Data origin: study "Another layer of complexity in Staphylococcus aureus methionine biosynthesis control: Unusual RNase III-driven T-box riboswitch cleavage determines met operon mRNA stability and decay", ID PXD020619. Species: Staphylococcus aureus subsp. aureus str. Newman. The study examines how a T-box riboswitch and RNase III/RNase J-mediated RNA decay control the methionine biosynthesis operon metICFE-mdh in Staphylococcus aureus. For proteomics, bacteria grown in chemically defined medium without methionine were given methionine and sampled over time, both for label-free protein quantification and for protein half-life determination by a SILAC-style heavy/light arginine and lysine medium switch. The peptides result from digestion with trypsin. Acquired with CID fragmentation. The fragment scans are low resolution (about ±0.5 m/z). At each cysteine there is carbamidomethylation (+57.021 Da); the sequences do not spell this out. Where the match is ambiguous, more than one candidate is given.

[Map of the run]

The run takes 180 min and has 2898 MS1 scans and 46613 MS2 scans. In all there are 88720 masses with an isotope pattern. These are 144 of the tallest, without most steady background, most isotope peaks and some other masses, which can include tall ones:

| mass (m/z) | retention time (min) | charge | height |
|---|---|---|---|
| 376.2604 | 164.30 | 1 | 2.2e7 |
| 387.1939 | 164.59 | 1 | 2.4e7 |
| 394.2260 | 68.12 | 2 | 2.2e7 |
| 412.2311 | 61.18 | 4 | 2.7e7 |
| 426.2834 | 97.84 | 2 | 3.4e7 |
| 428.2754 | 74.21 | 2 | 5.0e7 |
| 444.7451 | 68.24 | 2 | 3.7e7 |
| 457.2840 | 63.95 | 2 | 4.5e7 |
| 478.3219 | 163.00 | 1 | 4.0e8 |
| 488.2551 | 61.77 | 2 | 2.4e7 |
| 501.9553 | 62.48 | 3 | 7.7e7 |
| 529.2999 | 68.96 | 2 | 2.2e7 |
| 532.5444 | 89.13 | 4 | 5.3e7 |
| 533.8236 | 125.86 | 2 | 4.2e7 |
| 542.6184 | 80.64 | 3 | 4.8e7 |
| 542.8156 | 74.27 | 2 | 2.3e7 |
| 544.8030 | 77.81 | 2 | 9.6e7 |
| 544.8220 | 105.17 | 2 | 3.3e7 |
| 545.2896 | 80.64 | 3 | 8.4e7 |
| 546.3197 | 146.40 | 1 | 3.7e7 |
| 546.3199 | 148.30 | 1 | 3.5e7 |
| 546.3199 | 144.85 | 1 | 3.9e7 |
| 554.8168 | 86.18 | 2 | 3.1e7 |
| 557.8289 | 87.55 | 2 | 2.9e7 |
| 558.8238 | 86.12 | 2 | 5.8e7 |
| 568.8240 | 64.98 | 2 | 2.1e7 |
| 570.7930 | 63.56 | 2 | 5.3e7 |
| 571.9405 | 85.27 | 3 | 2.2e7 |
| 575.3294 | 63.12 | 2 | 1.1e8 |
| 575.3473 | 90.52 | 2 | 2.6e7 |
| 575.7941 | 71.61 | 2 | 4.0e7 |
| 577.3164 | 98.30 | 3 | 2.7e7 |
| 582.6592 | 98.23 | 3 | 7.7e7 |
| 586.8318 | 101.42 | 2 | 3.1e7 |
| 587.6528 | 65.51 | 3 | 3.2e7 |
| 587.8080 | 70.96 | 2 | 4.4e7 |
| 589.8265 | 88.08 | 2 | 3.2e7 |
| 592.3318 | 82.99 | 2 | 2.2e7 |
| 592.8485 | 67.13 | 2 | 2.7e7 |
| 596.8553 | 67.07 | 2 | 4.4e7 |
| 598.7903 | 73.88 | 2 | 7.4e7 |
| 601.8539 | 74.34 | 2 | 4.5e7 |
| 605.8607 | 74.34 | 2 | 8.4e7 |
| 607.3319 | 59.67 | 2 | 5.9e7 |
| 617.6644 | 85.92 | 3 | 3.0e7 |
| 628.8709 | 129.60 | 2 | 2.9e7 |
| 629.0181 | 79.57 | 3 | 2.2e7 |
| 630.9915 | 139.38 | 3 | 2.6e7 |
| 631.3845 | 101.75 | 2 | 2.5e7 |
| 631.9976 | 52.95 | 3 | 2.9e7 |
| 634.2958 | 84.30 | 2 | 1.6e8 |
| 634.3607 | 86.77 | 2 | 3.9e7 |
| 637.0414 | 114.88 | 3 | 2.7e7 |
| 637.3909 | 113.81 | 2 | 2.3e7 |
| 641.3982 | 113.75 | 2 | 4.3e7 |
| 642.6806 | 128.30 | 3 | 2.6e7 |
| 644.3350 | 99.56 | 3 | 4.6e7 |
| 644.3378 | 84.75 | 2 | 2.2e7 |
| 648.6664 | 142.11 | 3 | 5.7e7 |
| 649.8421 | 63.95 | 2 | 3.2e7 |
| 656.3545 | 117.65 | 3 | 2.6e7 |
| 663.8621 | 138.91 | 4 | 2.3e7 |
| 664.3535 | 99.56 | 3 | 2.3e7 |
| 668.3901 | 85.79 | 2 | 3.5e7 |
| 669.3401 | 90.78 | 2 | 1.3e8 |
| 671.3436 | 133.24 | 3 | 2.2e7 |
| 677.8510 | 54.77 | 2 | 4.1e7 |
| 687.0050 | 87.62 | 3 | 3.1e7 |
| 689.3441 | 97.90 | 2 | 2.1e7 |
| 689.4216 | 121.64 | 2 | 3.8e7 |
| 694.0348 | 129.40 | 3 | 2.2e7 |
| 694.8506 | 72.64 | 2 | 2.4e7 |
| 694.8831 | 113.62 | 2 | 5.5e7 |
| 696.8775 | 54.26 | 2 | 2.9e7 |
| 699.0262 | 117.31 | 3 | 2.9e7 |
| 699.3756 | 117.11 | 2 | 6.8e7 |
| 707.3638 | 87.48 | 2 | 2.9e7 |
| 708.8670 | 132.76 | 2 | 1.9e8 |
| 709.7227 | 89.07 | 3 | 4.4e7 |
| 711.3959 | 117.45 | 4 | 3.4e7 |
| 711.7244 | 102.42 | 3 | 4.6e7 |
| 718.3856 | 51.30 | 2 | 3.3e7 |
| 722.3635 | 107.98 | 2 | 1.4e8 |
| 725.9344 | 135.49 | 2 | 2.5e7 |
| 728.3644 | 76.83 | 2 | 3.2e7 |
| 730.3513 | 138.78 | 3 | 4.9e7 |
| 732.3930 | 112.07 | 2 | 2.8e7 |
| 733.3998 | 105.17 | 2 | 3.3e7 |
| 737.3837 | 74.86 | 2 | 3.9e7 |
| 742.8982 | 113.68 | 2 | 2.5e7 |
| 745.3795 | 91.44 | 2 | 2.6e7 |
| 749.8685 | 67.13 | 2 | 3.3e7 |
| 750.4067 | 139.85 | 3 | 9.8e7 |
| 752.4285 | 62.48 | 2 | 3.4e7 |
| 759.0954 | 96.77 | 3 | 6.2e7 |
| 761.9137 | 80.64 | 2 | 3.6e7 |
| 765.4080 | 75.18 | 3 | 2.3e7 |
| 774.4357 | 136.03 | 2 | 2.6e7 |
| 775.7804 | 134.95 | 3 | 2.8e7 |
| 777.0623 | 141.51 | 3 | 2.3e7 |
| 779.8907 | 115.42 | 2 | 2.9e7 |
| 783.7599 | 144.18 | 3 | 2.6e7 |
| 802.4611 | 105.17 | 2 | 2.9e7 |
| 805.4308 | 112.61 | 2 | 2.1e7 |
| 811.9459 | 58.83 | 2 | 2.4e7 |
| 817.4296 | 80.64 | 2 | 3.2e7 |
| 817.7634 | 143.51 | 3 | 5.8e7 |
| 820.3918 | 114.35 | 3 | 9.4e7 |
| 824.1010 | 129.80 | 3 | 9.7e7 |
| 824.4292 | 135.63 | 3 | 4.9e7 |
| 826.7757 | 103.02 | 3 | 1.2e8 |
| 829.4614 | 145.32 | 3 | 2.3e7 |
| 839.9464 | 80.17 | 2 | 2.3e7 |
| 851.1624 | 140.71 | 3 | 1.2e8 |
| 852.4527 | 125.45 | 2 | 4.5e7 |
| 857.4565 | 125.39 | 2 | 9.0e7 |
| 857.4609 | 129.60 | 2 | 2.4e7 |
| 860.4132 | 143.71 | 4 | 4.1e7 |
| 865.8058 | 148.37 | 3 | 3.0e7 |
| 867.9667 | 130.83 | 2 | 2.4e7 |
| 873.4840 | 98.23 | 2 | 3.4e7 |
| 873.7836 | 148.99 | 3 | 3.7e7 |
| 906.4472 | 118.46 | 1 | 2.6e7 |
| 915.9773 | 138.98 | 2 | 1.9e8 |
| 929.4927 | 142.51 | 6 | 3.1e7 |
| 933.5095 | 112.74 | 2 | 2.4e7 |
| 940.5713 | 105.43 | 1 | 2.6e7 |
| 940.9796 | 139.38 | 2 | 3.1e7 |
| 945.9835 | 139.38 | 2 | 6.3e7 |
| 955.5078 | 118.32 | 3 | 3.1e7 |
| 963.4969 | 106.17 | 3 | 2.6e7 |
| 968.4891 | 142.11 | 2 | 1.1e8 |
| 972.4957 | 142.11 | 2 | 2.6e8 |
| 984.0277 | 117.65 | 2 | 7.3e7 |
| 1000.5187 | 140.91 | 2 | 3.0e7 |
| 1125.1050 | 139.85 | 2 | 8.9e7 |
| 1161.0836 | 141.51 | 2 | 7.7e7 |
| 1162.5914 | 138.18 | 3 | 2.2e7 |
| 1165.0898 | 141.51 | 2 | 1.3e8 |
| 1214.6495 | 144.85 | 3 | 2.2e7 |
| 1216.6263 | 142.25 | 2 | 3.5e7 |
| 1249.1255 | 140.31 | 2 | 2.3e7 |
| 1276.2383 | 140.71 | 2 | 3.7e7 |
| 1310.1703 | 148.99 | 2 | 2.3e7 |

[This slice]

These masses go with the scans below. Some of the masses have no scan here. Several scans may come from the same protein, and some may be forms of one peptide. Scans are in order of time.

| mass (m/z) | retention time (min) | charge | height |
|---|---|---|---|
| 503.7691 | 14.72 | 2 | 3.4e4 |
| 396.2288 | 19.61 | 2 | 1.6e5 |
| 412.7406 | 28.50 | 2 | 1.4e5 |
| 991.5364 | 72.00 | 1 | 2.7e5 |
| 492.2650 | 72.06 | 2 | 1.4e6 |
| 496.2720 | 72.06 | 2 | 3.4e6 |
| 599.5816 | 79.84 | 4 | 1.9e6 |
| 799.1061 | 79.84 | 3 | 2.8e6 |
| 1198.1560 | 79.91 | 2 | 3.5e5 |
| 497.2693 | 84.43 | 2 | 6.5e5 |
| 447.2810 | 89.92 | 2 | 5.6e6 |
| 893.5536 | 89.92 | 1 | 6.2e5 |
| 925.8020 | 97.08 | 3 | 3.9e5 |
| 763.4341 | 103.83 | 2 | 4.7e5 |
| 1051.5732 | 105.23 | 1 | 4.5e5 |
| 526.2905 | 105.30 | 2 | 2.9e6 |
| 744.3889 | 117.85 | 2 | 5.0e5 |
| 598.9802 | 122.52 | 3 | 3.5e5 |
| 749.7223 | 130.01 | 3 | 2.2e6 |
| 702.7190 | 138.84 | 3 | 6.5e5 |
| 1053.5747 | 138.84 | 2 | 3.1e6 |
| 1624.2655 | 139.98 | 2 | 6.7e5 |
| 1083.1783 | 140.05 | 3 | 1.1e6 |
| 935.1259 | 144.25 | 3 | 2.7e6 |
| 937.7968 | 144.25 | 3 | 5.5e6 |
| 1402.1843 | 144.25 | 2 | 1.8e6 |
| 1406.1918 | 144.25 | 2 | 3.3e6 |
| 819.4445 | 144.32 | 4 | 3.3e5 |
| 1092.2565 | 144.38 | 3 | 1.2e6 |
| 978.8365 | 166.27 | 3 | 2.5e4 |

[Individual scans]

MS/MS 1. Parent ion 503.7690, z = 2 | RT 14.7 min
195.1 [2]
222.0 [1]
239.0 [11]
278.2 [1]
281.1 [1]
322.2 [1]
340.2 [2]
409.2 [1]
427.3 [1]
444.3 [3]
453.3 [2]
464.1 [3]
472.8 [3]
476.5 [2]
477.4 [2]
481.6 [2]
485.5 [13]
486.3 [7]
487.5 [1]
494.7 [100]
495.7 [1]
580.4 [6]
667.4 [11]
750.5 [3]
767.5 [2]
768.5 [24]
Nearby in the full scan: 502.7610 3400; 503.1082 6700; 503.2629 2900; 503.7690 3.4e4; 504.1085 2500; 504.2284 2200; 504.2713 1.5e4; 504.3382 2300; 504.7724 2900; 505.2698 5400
Putative IDs:
#1 THTSPVQAR[Label:13C(6)15N(4)]	0.99
Protein: Phenylalanine--tRNA ligase alpha subunit (pheS, A6QG39)
Peak assignments: 239.0 is b2+; 322.2 is b3-H2O+; 340.2 is b3+; 409.2 is b4-H2O+; 427.3 is b4+; 444.3 is y8-H2O++; 453.3 is y8++; 494.7 is prec-H2O++; 580.4 is y5+; 667.4 is y6+; 750.5 is y7-H2O+; 768.5 is y7+

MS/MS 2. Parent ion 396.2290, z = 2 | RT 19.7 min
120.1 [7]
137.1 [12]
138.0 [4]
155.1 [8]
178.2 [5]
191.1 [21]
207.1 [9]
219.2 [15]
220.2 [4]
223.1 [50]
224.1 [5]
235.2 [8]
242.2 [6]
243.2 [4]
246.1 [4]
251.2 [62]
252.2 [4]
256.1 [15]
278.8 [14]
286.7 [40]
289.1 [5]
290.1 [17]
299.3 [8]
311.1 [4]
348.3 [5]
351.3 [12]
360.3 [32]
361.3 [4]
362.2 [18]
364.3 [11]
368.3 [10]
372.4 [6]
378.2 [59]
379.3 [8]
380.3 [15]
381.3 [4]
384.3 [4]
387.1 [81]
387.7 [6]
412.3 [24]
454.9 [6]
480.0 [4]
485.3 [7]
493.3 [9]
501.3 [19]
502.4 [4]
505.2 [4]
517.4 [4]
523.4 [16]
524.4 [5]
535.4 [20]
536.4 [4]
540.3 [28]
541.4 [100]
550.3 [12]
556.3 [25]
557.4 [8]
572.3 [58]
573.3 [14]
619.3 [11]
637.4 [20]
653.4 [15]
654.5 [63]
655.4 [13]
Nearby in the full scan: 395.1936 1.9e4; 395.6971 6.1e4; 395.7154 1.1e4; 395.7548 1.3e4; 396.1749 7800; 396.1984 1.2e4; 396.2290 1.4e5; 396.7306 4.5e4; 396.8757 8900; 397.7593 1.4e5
Putative IDs:
#1 HIEIGSK[Label:13C(6)15N(2)]	0.99
Protein: Phenylalanine--tRNA ligase alpha subunit (pheS, A6QG39)
Peak assignments: 155.1 is y1+; 223.1 is a2+; 242.2 is y2+; 251.2 is b2+; 299.3 is y3+; 362.2 is b3-H2O+; 380.3 is b3+; 381.3 is b3+ isotope; 387.1 is prec-H2O++; 412.3 is y4+; 493.3 is b4+; 523.4 is y5-H2O+; 541.4 is y5+; 550.3 is b5+; 619.3 is b6-H2O+; 637.4 is b6+; 654.5 is y6+; 655.4 is y6+ isotope

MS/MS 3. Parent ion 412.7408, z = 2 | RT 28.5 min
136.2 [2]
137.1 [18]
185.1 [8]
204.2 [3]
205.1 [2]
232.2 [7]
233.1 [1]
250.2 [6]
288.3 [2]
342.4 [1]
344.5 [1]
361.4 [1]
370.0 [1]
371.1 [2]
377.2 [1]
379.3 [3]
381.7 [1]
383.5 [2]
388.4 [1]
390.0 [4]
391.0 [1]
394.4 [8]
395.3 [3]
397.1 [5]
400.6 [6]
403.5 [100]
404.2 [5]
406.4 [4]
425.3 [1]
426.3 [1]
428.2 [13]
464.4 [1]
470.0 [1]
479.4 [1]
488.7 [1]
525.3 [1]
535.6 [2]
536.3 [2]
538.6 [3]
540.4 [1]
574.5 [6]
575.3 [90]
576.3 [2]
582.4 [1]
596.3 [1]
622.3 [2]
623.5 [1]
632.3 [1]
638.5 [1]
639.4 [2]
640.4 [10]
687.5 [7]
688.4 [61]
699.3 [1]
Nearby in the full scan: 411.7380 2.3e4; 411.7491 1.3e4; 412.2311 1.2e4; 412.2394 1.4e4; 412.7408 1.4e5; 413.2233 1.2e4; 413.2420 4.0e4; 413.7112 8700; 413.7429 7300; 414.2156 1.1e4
Putative IDs:
#1 K[Label:13C(6)15N(2)]LFGADR[Label:13C(6)15N(4)]	0.99
Protein: Phenylalanine--tRNA ligase alpha subunit (pheS, A6QG39)
Peak assignments: 185.1 is y1+; 232.2 is b2-H2O+; 250.2 is b2+; 371.1 is y3+; 379.3 is b3-H2O+; 397.1 is b3+; 403.5 is prec-H2O++; 428.2 is y4+; 575.3 is y5+; 576.3 is y5+ isotope; 622.3 is b6-H2O+; 623.5 is b6-H2O+ isotope; 640.4 is b6+; 688.4 is y6+

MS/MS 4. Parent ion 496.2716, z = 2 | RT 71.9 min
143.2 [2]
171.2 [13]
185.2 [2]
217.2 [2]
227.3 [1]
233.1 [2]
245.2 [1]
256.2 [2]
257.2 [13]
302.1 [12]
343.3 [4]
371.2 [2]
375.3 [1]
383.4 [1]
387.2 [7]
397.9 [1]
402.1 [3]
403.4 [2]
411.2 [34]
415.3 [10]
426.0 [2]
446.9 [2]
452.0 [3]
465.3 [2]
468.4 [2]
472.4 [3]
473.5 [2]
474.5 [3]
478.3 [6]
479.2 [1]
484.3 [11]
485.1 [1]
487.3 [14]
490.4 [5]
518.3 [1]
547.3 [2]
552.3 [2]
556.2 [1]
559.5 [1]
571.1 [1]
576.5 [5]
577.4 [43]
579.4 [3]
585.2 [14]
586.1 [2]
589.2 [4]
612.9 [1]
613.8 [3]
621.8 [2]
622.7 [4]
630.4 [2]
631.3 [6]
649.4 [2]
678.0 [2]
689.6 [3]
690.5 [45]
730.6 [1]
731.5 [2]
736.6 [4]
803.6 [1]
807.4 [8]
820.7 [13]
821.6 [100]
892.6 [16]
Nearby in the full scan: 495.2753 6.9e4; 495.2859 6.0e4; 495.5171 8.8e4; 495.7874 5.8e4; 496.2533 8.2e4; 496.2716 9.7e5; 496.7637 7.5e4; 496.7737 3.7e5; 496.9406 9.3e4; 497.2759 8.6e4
Putative IDs:
#1 VAMLSFSTK[Label:13C(6)15N(2)]	0.99
Protein: Phosphate acetyltransferase (pta, P65862)
Peak assignments: 143.2 is a2+; 171.2 is b2+; 256.2 is y2+; 302.1 is b3+; 343.3 is y3+; 411.2 is y7++; 415.3 is b4+; 446.9 is y8++; 472.4 is y4-H2O+; 474.5 is a5+; 484.3 is b5-H2O+; 487.3 is prec-H2O++; 490.4 is y4+; 577.4 is y5+; 690.5 is y6+; 736.6 is b7+; 821.6 is y7+; 892.6 is y8+

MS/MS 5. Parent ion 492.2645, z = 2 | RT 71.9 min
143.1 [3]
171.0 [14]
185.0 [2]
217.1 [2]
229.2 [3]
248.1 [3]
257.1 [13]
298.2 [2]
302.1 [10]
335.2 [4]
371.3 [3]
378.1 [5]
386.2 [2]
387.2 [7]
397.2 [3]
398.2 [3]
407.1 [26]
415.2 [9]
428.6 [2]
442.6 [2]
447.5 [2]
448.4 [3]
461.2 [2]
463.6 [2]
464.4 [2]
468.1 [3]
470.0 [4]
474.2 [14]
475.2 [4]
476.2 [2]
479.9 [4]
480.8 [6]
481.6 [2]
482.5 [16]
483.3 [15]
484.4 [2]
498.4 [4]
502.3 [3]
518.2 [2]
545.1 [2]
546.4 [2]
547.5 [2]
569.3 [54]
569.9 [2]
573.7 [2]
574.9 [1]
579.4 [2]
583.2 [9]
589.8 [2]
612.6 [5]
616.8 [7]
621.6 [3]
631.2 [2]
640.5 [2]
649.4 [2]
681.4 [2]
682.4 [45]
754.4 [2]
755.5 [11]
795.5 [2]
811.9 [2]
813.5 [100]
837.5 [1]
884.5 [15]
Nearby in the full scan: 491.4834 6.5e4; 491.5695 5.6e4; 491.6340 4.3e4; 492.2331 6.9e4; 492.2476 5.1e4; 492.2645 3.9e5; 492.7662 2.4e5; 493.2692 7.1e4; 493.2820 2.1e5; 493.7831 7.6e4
Against scan 4, this peptide measures about 8.01 Da lighter. Shared peaks include that scan's b2+, b3+ and b4+. Shifted by that mass: scan 4's y2+ to 248.1, y3+ to 335.2, y4+ to 482.5, y5+ to 569.3, y6+ to 682.4.
Putative IDs:
#1 VAMLSFSTK	0.99
Protein: Phosphate acetyltransferase (pta, P65862)
Peak assignments: 143.1 is a2+; 171.0 is b2+; 248.1 is y2+; 302.1 is b3+; 335.2 is y3+; 397.2 is b4-H2O+; 407.1 is y7++; 415.2 is b4+; 464.4 is y4-H2O+; 474.2 is a5+; 482.5 is y4+; 502.3 is b5+; 569.3 is y5+; 682.4 is y6+; 813.5 is y7+; 884.5 is y8+

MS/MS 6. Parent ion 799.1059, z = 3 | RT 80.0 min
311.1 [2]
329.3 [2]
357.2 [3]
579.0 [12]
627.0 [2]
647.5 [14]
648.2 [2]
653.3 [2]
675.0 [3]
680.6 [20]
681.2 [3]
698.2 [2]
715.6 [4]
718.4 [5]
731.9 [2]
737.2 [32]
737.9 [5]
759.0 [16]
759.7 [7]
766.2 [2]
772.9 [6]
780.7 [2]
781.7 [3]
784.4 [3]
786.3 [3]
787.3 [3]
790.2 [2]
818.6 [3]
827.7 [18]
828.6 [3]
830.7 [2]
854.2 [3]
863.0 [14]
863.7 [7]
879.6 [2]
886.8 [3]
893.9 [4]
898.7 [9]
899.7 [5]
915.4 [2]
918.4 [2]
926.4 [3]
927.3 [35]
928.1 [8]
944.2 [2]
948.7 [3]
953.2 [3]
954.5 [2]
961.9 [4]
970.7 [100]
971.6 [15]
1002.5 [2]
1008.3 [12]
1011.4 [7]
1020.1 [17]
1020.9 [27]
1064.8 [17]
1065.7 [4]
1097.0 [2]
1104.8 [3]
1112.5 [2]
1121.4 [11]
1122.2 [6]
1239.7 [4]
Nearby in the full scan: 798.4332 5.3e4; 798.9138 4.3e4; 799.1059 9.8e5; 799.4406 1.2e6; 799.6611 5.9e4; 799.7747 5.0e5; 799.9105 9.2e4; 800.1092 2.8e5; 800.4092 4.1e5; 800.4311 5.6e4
Putative IDs:
#1 ADGLVSGAAHSTGDTVR[Label:13C(6)15N(4)]PALQIIK[Label:13C(6)15N(2)]	0.99
Protein: Phosphate acetyltransferase (pta, P65862)
Peak assignments: 357.2 is b4+; 579.0 is y10++; 647.5 is y19+++; 680.6 is y20+++; 715.6 is y13++; 737.2 is y22+++; 759.0 is y14++; 827.7 is y15++; 863.0 is y16++; 898.7 is y17++; 927.3 is y18++; 970.7 is y19++; 1008.3 is b21++; 1020.1 is y20++; 1064.8 is b22++; 1121.4 is b23++; 1239.7 is b14+

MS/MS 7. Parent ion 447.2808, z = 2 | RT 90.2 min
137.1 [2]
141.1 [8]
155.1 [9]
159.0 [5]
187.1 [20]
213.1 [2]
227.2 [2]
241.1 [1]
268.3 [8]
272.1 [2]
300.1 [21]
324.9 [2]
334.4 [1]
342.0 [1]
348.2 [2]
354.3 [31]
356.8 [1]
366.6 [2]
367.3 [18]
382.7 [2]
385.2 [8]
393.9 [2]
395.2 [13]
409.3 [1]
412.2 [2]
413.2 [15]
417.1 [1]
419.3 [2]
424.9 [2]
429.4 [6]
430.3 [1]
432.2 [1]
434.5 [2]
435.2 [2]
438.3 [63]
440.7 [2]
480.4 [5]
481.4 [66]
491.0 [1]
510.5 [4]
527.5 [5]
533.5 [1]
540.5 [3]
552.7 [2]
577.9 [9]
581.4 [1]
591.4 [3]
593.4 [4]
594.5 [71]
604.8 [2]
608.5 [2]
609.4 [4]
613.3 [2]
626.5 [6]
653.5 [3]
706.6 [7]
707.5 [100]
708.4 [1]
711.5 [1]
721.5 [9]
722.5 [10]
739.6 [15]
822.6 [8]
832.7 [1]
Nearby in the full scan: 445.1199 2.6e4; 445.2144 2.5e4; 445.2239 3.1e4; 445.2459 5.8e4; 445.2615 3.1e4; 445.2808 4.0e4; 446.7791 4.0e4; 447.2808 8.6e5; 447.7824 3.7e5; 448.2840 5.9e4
Putative IDs:
#1 ADLLNVLK[Label:13C(6)15N(2)]	0.99
Protein: Phosphate acetyltransferase (pta, P65862)
Peak assignments: 155.1 is y1+; 159.0 is a2+; 187.1 is b2+; 268.3 is y2+; 272.1 is a3+; 300.1 is b3+; 354.3 is y6++; 367.3 is y3+; 395.2 is b4-H2O+; 413.2 is b4+; 438.3 is prec-H2O++; 481.4 is y4+; 594.5 is y5+; 609.4 is b6-NH3+; 626.5 is b6+; 707.5 is y6+; 708.4 is y6+ isotope; 721.5 is b7-H2O+; 722.5 is b7-NH3+; 739.6 is b7+; 822.6 is y7+

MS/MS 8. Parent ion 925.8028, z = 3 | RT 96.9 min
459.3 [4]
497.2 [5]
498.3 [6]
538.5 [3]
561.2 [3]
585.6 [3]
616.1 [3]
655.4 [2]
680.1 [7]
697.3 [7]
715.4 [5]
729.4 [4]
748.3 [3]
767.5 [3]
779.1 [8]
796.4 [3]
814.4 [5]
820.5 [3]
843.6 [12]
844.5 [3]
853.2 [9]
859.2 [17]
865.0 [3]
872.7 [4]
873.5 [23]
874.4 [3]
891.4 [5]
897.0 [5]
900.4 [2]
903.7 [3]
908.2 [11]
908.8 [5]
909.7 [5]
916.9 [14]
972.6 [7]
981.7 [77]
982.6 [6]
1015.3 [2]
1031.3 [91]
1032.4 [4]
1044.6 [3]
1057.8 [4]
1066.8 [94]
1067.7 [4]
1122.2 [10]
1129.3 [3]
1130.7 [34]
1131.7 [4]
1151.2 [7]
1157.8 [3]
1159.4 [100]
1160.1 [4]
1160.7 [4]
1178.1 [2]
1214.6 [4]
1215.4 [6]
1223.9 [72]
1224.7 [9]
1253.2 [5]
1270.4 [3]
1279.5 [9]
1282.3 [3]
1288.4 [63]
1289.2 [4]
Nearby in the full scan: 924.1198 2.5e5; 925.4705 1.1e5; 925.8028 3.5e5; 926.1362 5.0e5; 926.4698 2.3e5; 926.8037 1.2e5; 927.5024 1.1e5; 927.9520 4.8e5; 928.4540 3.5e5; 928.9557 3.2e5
Putative IDs:
#1 SLEEGQAVEFEVVEGDR[Label:13C(6)15N(4)]GPQAANVVK[Label:13C(6)15N(2)]	0.99
Protein: Cold shock protein CspA (cspA, Q7A2R8)
Peak assignments: 459.3 is b4+; 498.3 is b5-H2O+; 538.5 is y5+; 680.1 is y13++; 697.3 is b7-H2O+; 715.4 is b7+; 729.4 is y14++; 779.1 is y15++; 796.4 is b8-H2O+; 814.4 is b8+; 843.6 is y16++; 853.2 is y24-H2O+++; 859.2 is y24+++; 873.5 is y9-H2O+; 891.4 is y9+; 908.2 is y17-H2O++; 916.9 is y17++; 981.7 is y18++; 1031.3 is y19++; 1066.8 is y20++; 1130.7 is y21++; 1159.4 is y22++; 1223.9 is y23++; 1279.5 is y24-H2O++ or y24-NH3++; 1288.4 is y24++

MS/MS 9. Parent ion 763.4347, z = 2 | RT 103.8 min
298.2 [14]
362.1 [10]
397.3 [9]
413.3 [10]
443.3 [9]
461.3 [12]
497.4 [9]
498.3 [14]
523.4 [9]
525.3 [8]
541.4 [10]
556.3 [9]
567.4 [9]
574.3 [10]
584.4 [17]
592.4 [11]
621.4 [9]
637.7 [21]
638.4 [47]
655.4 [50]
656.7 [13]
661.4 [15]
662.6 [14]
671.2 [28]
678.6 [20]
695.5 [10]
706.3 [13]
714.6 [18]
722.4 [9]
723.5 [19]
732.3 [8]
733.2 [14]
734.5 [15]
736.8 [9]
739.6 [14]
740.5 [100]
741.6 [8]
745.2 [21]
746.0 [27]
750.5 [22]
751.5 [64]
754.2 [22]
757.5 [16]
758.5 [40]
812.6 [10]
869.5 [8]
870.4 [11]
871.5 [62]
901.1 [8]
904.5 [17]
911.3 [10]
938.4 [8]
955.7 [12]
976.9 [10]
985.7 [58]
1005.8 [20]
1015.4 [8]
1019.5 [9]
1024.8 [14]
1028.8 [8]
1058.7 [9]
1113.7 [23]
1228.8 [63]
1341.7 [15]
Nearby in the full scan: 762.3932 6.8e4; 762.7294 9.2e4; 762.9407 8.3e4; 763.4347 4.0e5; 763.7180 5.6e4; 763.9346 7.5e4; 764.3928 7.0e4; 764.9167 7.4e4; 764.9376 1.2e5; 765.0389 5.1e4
Putative IDs:
#1 LAIDQNIPYTVLR[Label:13C(6)15N(4)]	0.50
#2 IAIDQNIPYTVLR[Label:13C(6)15N(4)]	0.50
Leucine and isoleucine cannot be told apart here.
Protein: Pyridine nucleotide-disulfide oxidoreductase (NWMN_0557, A0A0H3KB76)
Peak assignments (best match): 298.2 is y2+ or b3+; 397.3 is y3+; 413.3 is b4+; 498.3 is y4+; 523.4 is b5-H2O+; 541.4 is b5+; 638.4 is b6-NH3+; 655.4 is b6+; 661.4 is y5+; 740.5 is a7+ or y6-H2O+; 750.5 is b7-H2O+; 751.5 is b7-NH3+; 758.5 is y6+; 871.5 is y7+; 985.7 is y8+; 1113.7 is y9+; 1228.8 is y10+; 1341.7 is y11+ or b12+

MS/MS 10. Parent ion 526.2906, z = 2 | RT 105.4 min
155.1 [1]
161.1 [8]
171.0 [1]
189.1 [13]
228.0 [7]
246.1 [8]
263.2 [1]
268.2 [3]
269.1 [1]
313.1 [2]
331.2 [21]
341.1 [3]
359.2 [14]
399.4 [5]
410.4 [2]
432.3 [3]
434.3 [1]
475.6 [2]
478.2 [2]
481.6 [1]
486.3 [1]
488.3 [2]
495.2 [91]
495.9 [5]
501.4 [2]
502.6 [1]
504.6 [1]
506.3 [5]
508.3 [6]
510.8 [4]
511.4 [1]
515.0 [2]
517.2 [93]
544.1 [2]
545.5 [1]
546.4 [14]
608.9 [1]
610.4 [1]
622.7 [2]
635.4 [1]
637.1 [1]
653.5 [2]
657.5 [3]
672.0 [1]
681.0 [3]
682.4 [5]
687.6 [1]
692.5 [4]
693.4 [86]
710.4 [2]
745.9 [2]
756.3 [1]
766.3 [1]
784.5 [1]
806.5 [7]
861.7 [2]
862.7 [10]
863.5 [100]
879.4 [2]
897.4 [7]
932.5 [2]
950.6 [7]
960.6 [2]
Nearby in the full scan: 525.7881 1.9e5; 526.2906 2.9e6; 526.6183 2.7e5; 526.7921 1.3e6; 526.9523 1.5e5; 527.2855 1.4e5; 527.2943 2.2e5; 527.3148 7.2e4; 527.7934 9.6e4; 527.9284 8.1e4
Putative IDs:
#1 TSGIFFMIK[Label:13C(6)15N(2)]	0.99
Protein: Phosphate acetyltransferase (pta, P65862)
Peak assignments: 161.1 is a2+; 189.1 is b2+; 228.0 is b3-H2O+; 246.1 is b3+; 268.2 is y2+; 331.2 is a4+; 341.1 is b4-H2O+; 359.2 is b4+; 399.4 is y3+; 432.3 is y7++; 506.3 is b5+; 517.2 is prec-H2O++; 546.4 is y4+; 693.4 is y5+; 806.5 is y6+; 863.5 is y7+; 879.4 is b8-H2O+; 897.4 is b8+; 932.5 is y8-H2O+; 950.6 is y8+

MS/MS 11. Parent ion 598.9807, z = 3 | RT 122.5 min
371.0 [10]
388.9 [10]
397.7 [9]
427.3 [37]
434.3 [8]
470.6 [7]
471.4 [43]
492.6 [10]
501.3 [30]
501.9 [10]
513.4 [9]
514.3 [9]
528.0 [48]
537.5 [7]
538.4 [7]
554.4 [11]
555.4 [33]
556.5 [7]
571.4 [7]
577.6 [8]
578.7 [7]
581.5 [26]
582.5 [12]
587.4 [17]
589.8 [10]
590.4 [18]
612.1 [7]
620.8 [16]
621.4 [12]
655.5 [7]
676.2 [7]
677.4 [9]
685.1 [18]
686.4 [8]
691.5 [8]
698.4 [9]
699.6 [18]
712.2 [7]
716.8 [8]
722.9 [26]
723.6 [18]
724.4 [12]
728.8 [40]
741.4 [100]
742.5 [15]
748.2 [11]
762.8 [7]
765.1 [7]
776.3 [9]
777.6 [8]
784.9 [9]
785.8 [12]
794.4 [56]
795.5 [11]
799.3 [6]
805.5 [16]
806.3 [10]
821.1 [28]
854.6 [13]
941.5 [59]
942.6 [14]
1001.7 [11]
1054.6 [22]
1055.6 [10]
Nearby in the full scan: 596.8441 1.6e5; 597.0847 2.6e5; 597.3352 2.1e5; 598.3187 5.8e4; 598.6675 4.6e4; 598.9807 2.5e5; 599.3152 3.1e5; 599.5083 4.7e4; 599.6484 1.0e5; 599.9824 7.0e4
Putative IDs:
#1 HELLDSVFLWQSGQK[Label:13C(6)15N(2)]	0.99
Protein: Uncharacterized protein (NWMN_0711, A0A0H3KF44)
Peak assignments: 388.9 is b7-H2O++; 397.7 is b7++; 427.3 is y4+; 471.4 is b8++; 501.3 is y8++; 528.0 is b9++; 538.4 is y5-NH3+; 555.4 is y5+; 556.5 is y5+ isotope; 590.4 is b5-H2O+; 620.8 is b10++; 677.4 is b6-H2O+; 685.1 is b11++; 728.8 is b12++; 741.4 is y6+; 742.5 is y6+ isotope; 765.1 is y13++; 794.4 is b7+; 795.5 is b7+ isotope; 821.1 is b14++; 854.6 is y7+; 941.5 is b8+; 942.6 is b8+ isotope; 1054.6 is b9+; 1055.6 is b9+ isotope

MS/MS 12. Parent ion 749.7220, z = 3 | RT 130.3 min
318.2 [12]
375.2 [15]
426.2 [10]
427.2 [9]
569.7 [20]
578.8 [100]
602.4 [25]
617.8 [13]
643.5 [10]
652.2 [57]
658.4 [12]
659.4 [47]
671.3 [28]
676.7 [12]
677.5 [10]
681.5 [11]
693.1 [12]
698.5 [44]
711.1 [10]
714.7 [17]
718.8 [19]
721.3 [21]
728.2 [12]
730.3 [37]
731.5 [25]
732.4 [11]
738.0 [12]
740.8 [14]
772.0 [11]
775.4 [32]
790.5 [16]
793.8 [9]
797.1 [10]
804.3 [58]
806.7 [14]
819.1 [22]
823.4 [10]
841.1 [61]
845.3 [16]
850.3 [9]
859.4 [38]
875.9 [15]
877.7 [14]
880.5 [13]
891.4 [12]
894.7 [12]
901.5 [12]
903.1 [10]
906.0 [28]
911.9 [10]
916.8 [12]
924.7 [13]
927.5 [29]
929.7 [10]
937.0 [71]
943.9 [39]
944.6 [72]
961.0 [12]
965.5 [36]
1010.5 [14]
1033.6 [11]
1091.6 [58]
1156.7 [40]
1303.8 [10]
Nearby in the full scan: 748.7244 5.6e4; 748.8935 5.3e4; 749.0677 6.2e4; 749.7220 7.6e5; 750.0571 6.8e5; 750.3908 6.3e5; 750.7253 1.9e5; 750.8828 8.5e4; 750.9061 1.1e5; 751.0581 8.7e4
Putative IDs:
#1 LQGDANVFVFPSLEAGNIGYK[Label:13C(6)15N(2)]	0.80
#2 IQGDANVFVFPSLEAGNIGYK[Label:13C(6)15N(2)]	0.15
Leucine and isoleucine cannot be told apart here.
Protein: Phosphate acetyltransferase (pta, P65862)
Peak assignments (best match): 318.2 is y2+; 375.2 is y3+; 578.8 is y11++; 602.4 is y5+; 652.2 is y12++; 659.4 is y6+; 693.1 is y13-H2O++; 698.5 is b7+; 730.3 is y7+; 775.4 is y14++; 823.4 is b16++; 859.4 is y8+; 880.5 is b17++; 927.5 is b9-NH3+; 937.0 is b18++; 944.6 is b9+; 965.5 is b19++; 1091.6 is b10+; 1156.7 is y11+; 1303.8 is y12+

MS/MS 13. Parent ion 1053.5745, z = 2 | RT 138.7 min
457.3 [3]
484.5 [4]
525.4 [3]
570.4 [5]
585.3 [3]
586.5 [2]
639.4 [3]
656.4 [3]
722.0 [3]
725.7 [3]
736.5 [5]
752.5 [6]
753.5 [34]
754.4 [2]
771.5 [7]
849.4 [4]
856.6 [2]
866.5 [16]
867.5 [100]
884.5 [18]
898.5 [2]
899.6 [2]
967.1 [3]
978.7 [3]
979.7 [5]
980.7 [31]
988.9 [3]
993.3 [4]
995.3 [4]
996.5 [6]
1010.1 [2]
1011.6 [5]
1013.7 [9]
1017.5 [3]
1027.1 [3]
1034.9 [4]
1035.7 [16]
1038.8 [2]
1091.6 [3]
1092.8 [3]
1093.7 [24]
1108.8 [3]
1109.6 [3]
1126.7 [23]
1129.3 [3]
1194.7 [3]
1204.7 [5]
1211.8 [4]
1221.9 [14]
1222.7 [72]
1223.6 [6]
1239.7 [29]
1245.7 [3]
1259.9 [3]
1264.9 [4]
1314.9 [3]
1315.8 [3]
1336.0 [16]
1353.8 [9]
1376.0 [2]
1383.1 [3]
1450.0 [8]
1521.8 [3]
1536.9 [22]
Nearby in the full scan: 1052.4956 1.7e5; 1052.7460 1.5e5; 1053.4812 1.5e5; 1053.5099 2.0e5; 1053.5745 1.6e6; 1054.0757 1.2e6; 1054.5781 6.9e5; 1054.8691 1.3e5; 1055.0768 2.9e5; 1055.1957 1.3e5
Putative IDs:
#1 LDLDISNIELINPATSELK[Label:13C(6)15N(2)]	0.99
Protein: Phosphate acetyltransferase (pta, P65862)
Peak assignments: 457.3 is b4+; 484.5 is y4+; 570.4 is b5+; 585.3 is y5+; 656.4 is y6+; 736.5 is y7-NH3+; 753.5 is y7+; 771.5 is b7+; 856.6 is a8+; 866.5 is b8-H2O+; 867.5 is y8+; 884.5 is b8+; 980.7 is y9+; 996.5 is b9-NH3+; 1013.7 is b9+; 1093.7 is y10+; 1108.8 is b10-H2O+; 1126.7 is b10+; 1204.7 is y11-H2O+; 1211.8 is a11+; 1221.9 is b11-H2O+; 1222.7 is y11+; 1223.6 is y11+ isotope; 1239.7 is b11+; 1336.0 is y12+; 1353.8 is b12+; 1450.0 is y13+; 1521.8 is b14+; 1536.9 is y14+

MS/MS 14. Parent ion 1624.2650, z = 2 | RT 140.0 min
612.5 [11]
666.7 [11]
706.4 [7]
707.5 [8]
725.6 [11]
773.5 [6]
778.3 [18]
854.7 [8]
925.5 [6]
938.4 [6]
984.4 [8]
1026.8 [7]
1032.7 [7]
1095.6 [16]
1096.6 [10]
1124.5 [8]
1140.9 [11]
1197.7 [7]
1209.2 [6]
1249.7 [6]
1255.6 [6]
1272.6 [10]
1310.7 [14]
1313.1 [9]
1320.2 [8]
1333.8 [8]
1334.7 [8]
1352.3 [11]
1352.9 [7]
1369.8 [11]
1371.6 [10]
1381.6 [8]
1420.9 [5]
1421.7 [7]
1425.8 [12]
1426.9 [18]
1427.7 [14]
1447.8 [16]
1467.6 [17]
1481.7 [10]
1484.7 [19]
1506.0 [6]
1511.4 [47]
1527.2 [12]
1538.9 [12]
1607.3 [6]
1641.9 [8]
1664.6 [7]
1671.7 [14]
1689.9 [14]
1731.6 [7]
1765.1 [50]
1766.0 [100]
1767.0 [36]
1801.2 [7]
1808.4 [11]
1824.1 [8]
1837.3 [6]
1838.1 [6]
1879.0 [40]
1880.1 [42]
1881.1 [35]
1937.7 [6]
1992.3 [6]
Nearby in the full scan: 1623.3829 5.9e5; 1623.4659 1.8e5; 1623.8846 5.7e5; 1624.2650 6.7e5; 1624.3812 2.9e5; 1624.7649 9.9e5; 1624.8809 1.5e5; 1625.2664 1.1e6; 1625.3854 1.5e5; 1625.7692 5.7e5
Putative IDs:
#1 GDEQYIFGDCAINPELDSQGLAEIAVESAK[Label:13C(6)15N(2)]	0.90
Protein: Phosphate acetyltransferase (pta, P65862)
Peak assignments: 612.5 is y6+; 706.4 is b6+; 707.5 is y7-H2O+; 725.6 is y7+; 854.7 is y8+; 925.5 is y9+; 1095.6 is y11+; 1096.6 is y11+ isotope; 1310.7 is y13+; 1369.8 is b12+; 1425.8 is y14+; 1538.9 is y15+; 1765.1 is y17+; 1879.0 is y18+; 1880.1 is y18+ isotope; 1937.7 is b17+; 1992.3 is y19+

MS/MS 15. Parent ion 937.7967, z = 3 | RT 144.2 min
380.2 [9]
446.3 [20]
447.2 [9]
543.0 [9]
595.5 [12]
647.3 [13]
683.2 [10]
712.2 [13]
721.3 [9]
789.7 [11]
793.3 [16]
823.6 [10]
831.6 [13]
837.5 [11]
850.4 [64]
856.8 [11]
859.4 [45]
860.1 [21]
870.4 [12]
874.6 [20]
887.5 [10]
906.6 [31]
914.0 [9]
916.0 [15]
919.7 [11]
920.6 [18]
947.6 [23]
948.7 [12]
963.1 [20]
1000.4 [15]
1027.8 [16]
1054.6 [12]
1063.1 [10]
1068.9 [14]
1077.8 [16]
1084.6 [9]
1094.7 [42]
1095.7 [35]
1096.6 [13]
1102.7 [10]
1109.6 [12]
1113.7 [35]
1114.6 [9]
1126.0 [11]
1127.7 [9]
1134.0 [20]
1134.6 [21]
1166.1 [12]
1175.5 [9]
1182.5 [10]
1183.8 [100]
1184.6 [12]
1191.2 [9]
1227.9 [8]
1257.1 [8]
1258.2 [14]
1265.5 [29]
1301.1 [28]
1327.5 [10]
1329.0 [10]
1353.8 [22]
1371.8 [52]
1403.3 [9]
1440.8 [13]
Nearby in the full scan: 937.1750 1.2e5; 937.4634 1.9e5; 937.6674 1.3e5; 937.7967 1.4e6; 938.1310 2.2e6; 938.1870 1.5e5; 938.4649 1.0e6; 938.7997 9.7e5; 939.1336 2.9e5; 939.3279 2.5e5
Putative IDs:
#1 ATEEQAQELLNNVNYFGTMLVYAGK[Label:13C(6)15N(2)]	0.90
Protein: Phosphate acetyltransferase (pta, P65862)
Peak assignments: 446.3 is y4+; 712.2 is b13-H2O++; 721.3 is b13++; 793.3 is y14++; 850.4 is y15++ or b15-H2O++; 859.4 is b15++; 870.4 is b8-NH3+; 887.5 is b8+; 906.6 is y16++; 947.6 is y9+; 948.7 is y9+ isotope; 963.1 is y17++; 1027.8 is y18++; 1077.8 is b19++; 1094.7 is y10+; 1095.7 is y10+ isotope; 1113.7 is b10+; 1114.6 is b10+ isotope; 1183.8 is b21++; 1191.2 is y21++; 1265.5 is b22++; 1353.8 is y12-H2O+; 1371.8 is y12+; 1440.8 is b13+

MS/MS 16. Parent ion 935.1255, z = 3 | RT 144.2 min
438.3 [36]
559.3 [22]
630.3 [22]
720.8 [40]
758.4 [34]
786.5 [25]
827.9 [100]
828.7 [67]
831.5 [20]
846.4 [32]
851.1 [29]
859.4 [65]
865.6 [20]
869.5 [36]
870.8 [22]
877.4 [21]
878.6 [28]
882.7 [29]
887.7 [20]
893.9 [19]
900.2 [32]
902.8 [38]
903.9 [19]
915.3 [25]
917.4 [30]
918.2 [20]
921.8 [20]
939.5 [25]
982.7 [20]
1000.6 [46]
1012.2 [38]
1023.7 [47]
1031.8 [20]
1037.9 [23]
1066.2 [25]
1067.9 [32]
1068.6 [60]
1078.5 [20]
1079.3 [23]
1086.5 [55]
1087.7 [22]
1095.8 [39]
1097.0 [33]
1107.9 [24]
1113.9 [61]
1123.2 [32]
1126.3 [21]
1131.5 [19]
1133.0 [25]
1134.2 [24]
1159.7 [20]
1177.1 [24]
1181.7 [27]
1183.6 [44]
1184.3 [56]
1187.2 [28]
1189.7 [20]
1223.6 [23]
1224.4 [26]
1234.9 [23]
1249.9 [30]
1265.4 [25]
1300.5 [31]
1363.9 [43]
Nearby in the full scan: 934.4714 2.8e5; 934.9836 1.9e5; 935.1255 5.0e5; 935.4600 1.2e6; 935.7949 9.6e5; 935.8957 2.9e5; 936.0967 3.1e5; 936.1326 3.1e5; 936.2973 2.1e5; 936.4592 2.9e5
Relative to scan 15, this peptide measures about 8.01 Da lighter. Recurring here: that scan's b8+, b13++, b15++, b21++ and b22++. Moved by the same mass, divided by the ion's charge: scan 15's y4+ to 438.3, y9+ to 939.5, y10+ to 1086.5, y12+ to 1363.9, y16++ to 902.8.
Putative IDs:
#1 ATEEQAQELLNNVNYFGTMLVYAGK	0.99
Protein: Phosphate acetyltransferase (pta, P65862)
Peak assignments: 438.3 is y4+; 559.3 is b5+; 630.3 is b6+; 720.8 is b13++; 758.4 is b7+; 846.4 is y15++; 859.4 is b15++; 865.6 is y8-NH3+; 882.7 is y8+; 887.7 is b8+; 902.8 is y16++; 939.5 is y9+; 1000.6 is b9+; 1012.2 is b18++; 1023.7 is y18++; 1068.6 is b19-H2O++ or y10-H2O+; 1086.5 is y10+; 1123.2 is y20++; 1134.2 is b20++; 1183.6 is b21++; 1187.2 is y21++; 1249.9 is y11+; 1265.4 is b22++; 1363.9 is y12+

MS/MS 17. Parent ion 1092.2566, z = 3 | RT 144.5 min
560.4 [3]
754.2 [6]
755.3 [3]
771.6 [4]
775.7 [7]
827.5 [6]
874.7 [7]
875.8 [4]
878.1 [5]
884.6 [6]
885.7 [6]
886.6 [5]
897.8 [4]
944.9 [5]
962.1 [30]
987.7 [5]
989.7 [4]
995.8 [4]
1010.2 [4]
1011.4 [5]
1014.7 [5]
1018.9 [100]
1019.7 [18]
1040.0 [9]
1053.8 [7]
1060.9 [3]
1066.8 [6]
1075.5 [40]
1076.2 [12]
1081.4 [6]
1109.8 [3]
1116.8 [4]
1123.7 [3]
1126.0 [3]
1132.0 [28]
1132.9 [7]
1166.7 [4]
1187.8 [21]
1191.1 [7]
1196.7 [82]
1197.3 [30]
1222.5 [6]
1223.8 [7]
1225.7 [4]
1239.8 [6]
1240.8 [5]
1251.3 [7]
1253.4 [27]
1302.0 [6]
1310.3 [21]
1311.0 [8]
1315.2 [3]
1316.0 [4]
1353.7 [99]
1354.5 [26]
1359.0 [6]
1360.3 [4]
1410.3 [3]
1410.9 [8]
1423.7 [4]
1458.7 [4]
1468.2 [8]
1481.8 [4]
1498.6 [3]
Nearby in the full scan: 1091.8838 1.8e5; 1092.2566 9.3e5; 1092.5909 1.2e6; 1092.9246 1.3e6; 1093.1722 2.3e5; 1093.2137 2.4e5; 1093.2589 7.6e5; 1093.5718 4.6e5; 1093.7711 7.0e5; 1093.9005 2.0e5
Putative IDs:
#1 LNLDISNIELIDPATSELK[Label:13C(6)15N(2)]AELVQSFVER[Label:13C(6)15N(4)]	0.99
Protein: a variant or close relative of Phosphate acetyltransferase (pta, P65862)
Peak assignments: 560.4 is y4+; 775.7 is y6+; 874.7 is y7+; 875.8 is y7+ isotope; 987.7 is y8+; 995.8 is b9-NH3+; 1018.9 is y18++; 1075.5 is y19++; 1116.8 is y9+; 1132.0 is y20++; 1187.8 is y10+; 1196.7 is y21++; 1253.4 is y22++; 1310.3 is y23++; 1353.7 is y24++ or b12+; 1468.2 is y26++

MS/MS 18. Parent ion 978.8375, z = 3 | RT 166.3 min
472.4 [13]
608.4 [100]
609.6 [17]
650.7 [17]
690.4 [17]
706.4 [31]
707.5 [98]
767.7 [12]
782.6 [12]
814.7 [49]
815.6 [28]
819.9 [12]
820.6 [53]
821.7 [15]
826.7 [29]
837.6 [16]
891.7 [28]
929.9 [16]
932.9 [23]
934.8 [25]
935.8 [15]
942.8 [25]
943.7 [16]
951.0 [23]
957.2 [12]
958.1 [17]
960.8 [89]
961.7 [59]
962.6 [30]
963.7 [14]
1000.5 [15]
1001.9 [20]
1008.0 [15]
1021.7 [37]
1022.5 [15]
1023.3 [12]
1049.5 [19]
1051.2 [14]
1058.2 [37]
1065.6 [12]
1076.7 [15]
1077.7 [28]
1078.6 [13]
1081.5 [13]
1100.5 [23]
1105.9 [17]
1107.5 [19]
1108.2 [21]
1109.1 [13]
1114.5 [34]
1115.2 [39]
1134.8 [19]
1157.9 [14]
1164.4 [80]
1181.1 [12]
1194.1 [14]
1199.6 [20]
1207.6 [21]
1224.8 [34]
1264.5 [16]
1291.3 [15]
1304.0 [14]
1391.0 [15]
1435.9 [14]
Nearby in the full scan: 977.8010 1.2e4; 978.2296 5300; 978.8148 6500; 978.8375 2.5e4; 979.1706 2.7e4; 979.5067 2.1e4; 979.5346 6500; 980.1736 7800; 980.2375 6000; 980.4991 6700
Putative IDs:
#1 AEEEK[Label:13C(6)15N(2)]LEAIIDGEFQFDAAIVPGVAEK[Label:13C(6)15N(2)]	0.99
Protein: Phosphate acetyltransferase (pta, P65862)
Peak assignments: 608.4 is y6+; 609.6 is y6+ isotope; 690.4 is b6-H2O+ or y7-NH3+; 707.5 is y7+; 820.6 is y8+; 821.7 is y8+ isotope; 837.6 is b7+; 891.7 is y9+; 962.6 is y10+; 963.7 is y10+ isotope; 1021.7 is b9+; 1058.2 is b19++; 1077.7 is y11+; 1078.6 is y11+ isotope; 1114.5 is y21++ or b20++; 1134.8 is b10+; 1164.4 is b21++; 1224.8 is y12+; 1391.0 is b26++; 1435.9 is b13+

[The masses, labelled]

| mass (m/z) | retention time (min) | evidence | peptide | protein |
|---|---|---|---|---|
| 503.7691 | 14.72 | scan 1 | THTSPVQAR[Label:13C(6)15N(4)] | pheS |
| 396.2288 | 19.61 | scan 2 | HIEIGSK[Label:13C(6)15N(2)] | pheS |
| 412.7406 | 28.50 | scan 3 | K[Label:13C(6)15N(2)]LFGADR[Label:13C(6)15N(4)] | pheS |
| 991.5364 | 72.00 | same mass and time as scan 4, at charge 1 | VAMLSFSTK[Label:13C(6)15N(2)] | pta |
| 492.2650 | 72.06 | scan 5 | VAMLSFSTK | pta |
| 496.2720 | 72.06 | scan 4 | VAMLSFSTK[Label:13C(6)15N(2)] | pta |
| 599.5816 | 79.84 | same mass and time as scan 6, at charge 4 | ADGLVSGAAHSTGDTVR[Label:13C(6)15N(4)]PALQIIK[Label:13C(6)15N(2)] | pta |
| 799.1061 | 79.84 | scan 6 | ADGLVSGAAHSTGDTVR[Label:13C(6)15N(4)]PALQIIK[Label:13C(6)15N(2)] | pta |
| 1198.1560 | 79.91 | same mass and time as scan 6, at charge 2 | ADGLVSGAAHSTGDTVR[Label:13C(6)15N(4)]PALQIIK[Label:13C(6)15N(2)] | pta |
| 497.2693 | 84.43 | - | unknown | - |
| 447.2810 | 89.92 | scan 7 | ADLLNVLK[Label:13C(6)15N(2)] | pta |
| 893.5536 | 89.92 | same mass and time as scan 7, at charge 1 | ADLLNVLK[Label:13C(6)15N(2)] | pta |
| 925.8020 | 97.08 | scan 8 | SLEEGQAVEFEVVEGDR[Label:13C(6)15N(4)]GPQAANVVK[Label:13C(6)15N(2)] | cspA |
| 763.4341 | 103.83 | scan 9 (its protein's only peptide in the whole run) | LAIDQNIPYTVLR[Label:13C(6)15N(4)] (I or L uncertain) | Pyridine nucleotide-disulfide oxidoreductase (A0A0H3KB76) (rests on one peptide) |
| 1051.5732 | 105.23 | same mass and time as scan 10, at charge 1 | TSGIFFMIK[Label:13C(6)15N(2)] | pta |
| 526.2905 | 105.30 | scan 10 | TSGIFFMIK[Label:13C(6)15N(2)] | pta |
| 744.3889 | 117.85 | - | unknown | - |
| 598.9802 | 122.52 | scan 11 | HELLDSVFLWQSGQK[Label:13C(6)15N(2)] | Uncharacterized protein (A0A0H3KF44) |
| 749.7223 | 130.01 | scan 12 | LQGDANVFVFPSLEAGNIGYK[Label:13C(6)15N(2)] (I or L uncertain) | pta |
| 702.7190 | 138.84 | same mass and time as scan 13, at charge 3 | LDLDISNIELINPATSELK[Label:13C(6)15N(2)] | pta |
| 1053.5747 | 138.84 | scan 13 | LDLDISNIELINPATSELK[Label:13C(6)15N(2)] | pta |
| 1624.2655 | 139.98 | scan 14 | GDEQYIFGDCAINPELDSQGLAEIAVESAK[Label:13C(6)15N(2)] | pta |
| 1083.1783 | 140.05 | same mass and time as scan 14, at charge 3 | GDEQYIFGDCAINPELDSQGLAEIAVESAK[Label:13C(6)15N(2)] | pta |
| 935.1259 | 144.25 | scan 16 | ATEEQAQELLNNVNYFGTMLVYAGK | pta |
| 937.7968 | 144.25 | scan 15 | ATEEQAQELLNNVNYFGTMLVYAGK[Label:13C(6)15N(2)] | pta |
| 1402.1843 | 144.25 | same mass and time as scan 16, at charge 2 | ATEEQAQELLNNVNYFGTMLVYAGK | pta |
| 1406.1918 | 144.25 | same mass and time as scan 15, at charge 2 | ATEEQAQELLNNVNYFGTMLVYAGK[Label:13C(6)15N(2)] | pta |
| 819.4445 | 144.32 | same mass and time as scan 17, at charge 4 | LNLDISNIELIDPATSELK[Label:13C(6)15N(2)]AELVQSFVER[Label:13C(6)15N(4)] | a variant or close relative of pta |
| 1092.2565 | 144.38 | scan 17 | LNLDISNIELIDPATSELK[Label:13C(6)15N(2)]AELVQSFVER[Label:13C(6)15N(4)] | a variant or close relative of pta |
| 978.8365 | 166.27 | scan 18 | AEEEK[Label:13C(6)15N(2)]LEAIIDGEFQFDAAIVPGVAEK[Label:13C(6)15N(2)] | pta |

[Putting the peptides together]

- Scans 1, 2 and 3: 3 peptides of Phenylalanine--tRNA ligase alpha subunit (pheS, A6QG39). These scans cover residues 103-109, 171-179 and 239-245 of its 352 residues.
- Scans 4, 5, 6, 7, 10, 12, 13, 14, 15, 16, 17 and 18: 10 peptides of Phosphate acetyltransferase (pta, P65862) or of its close relatives.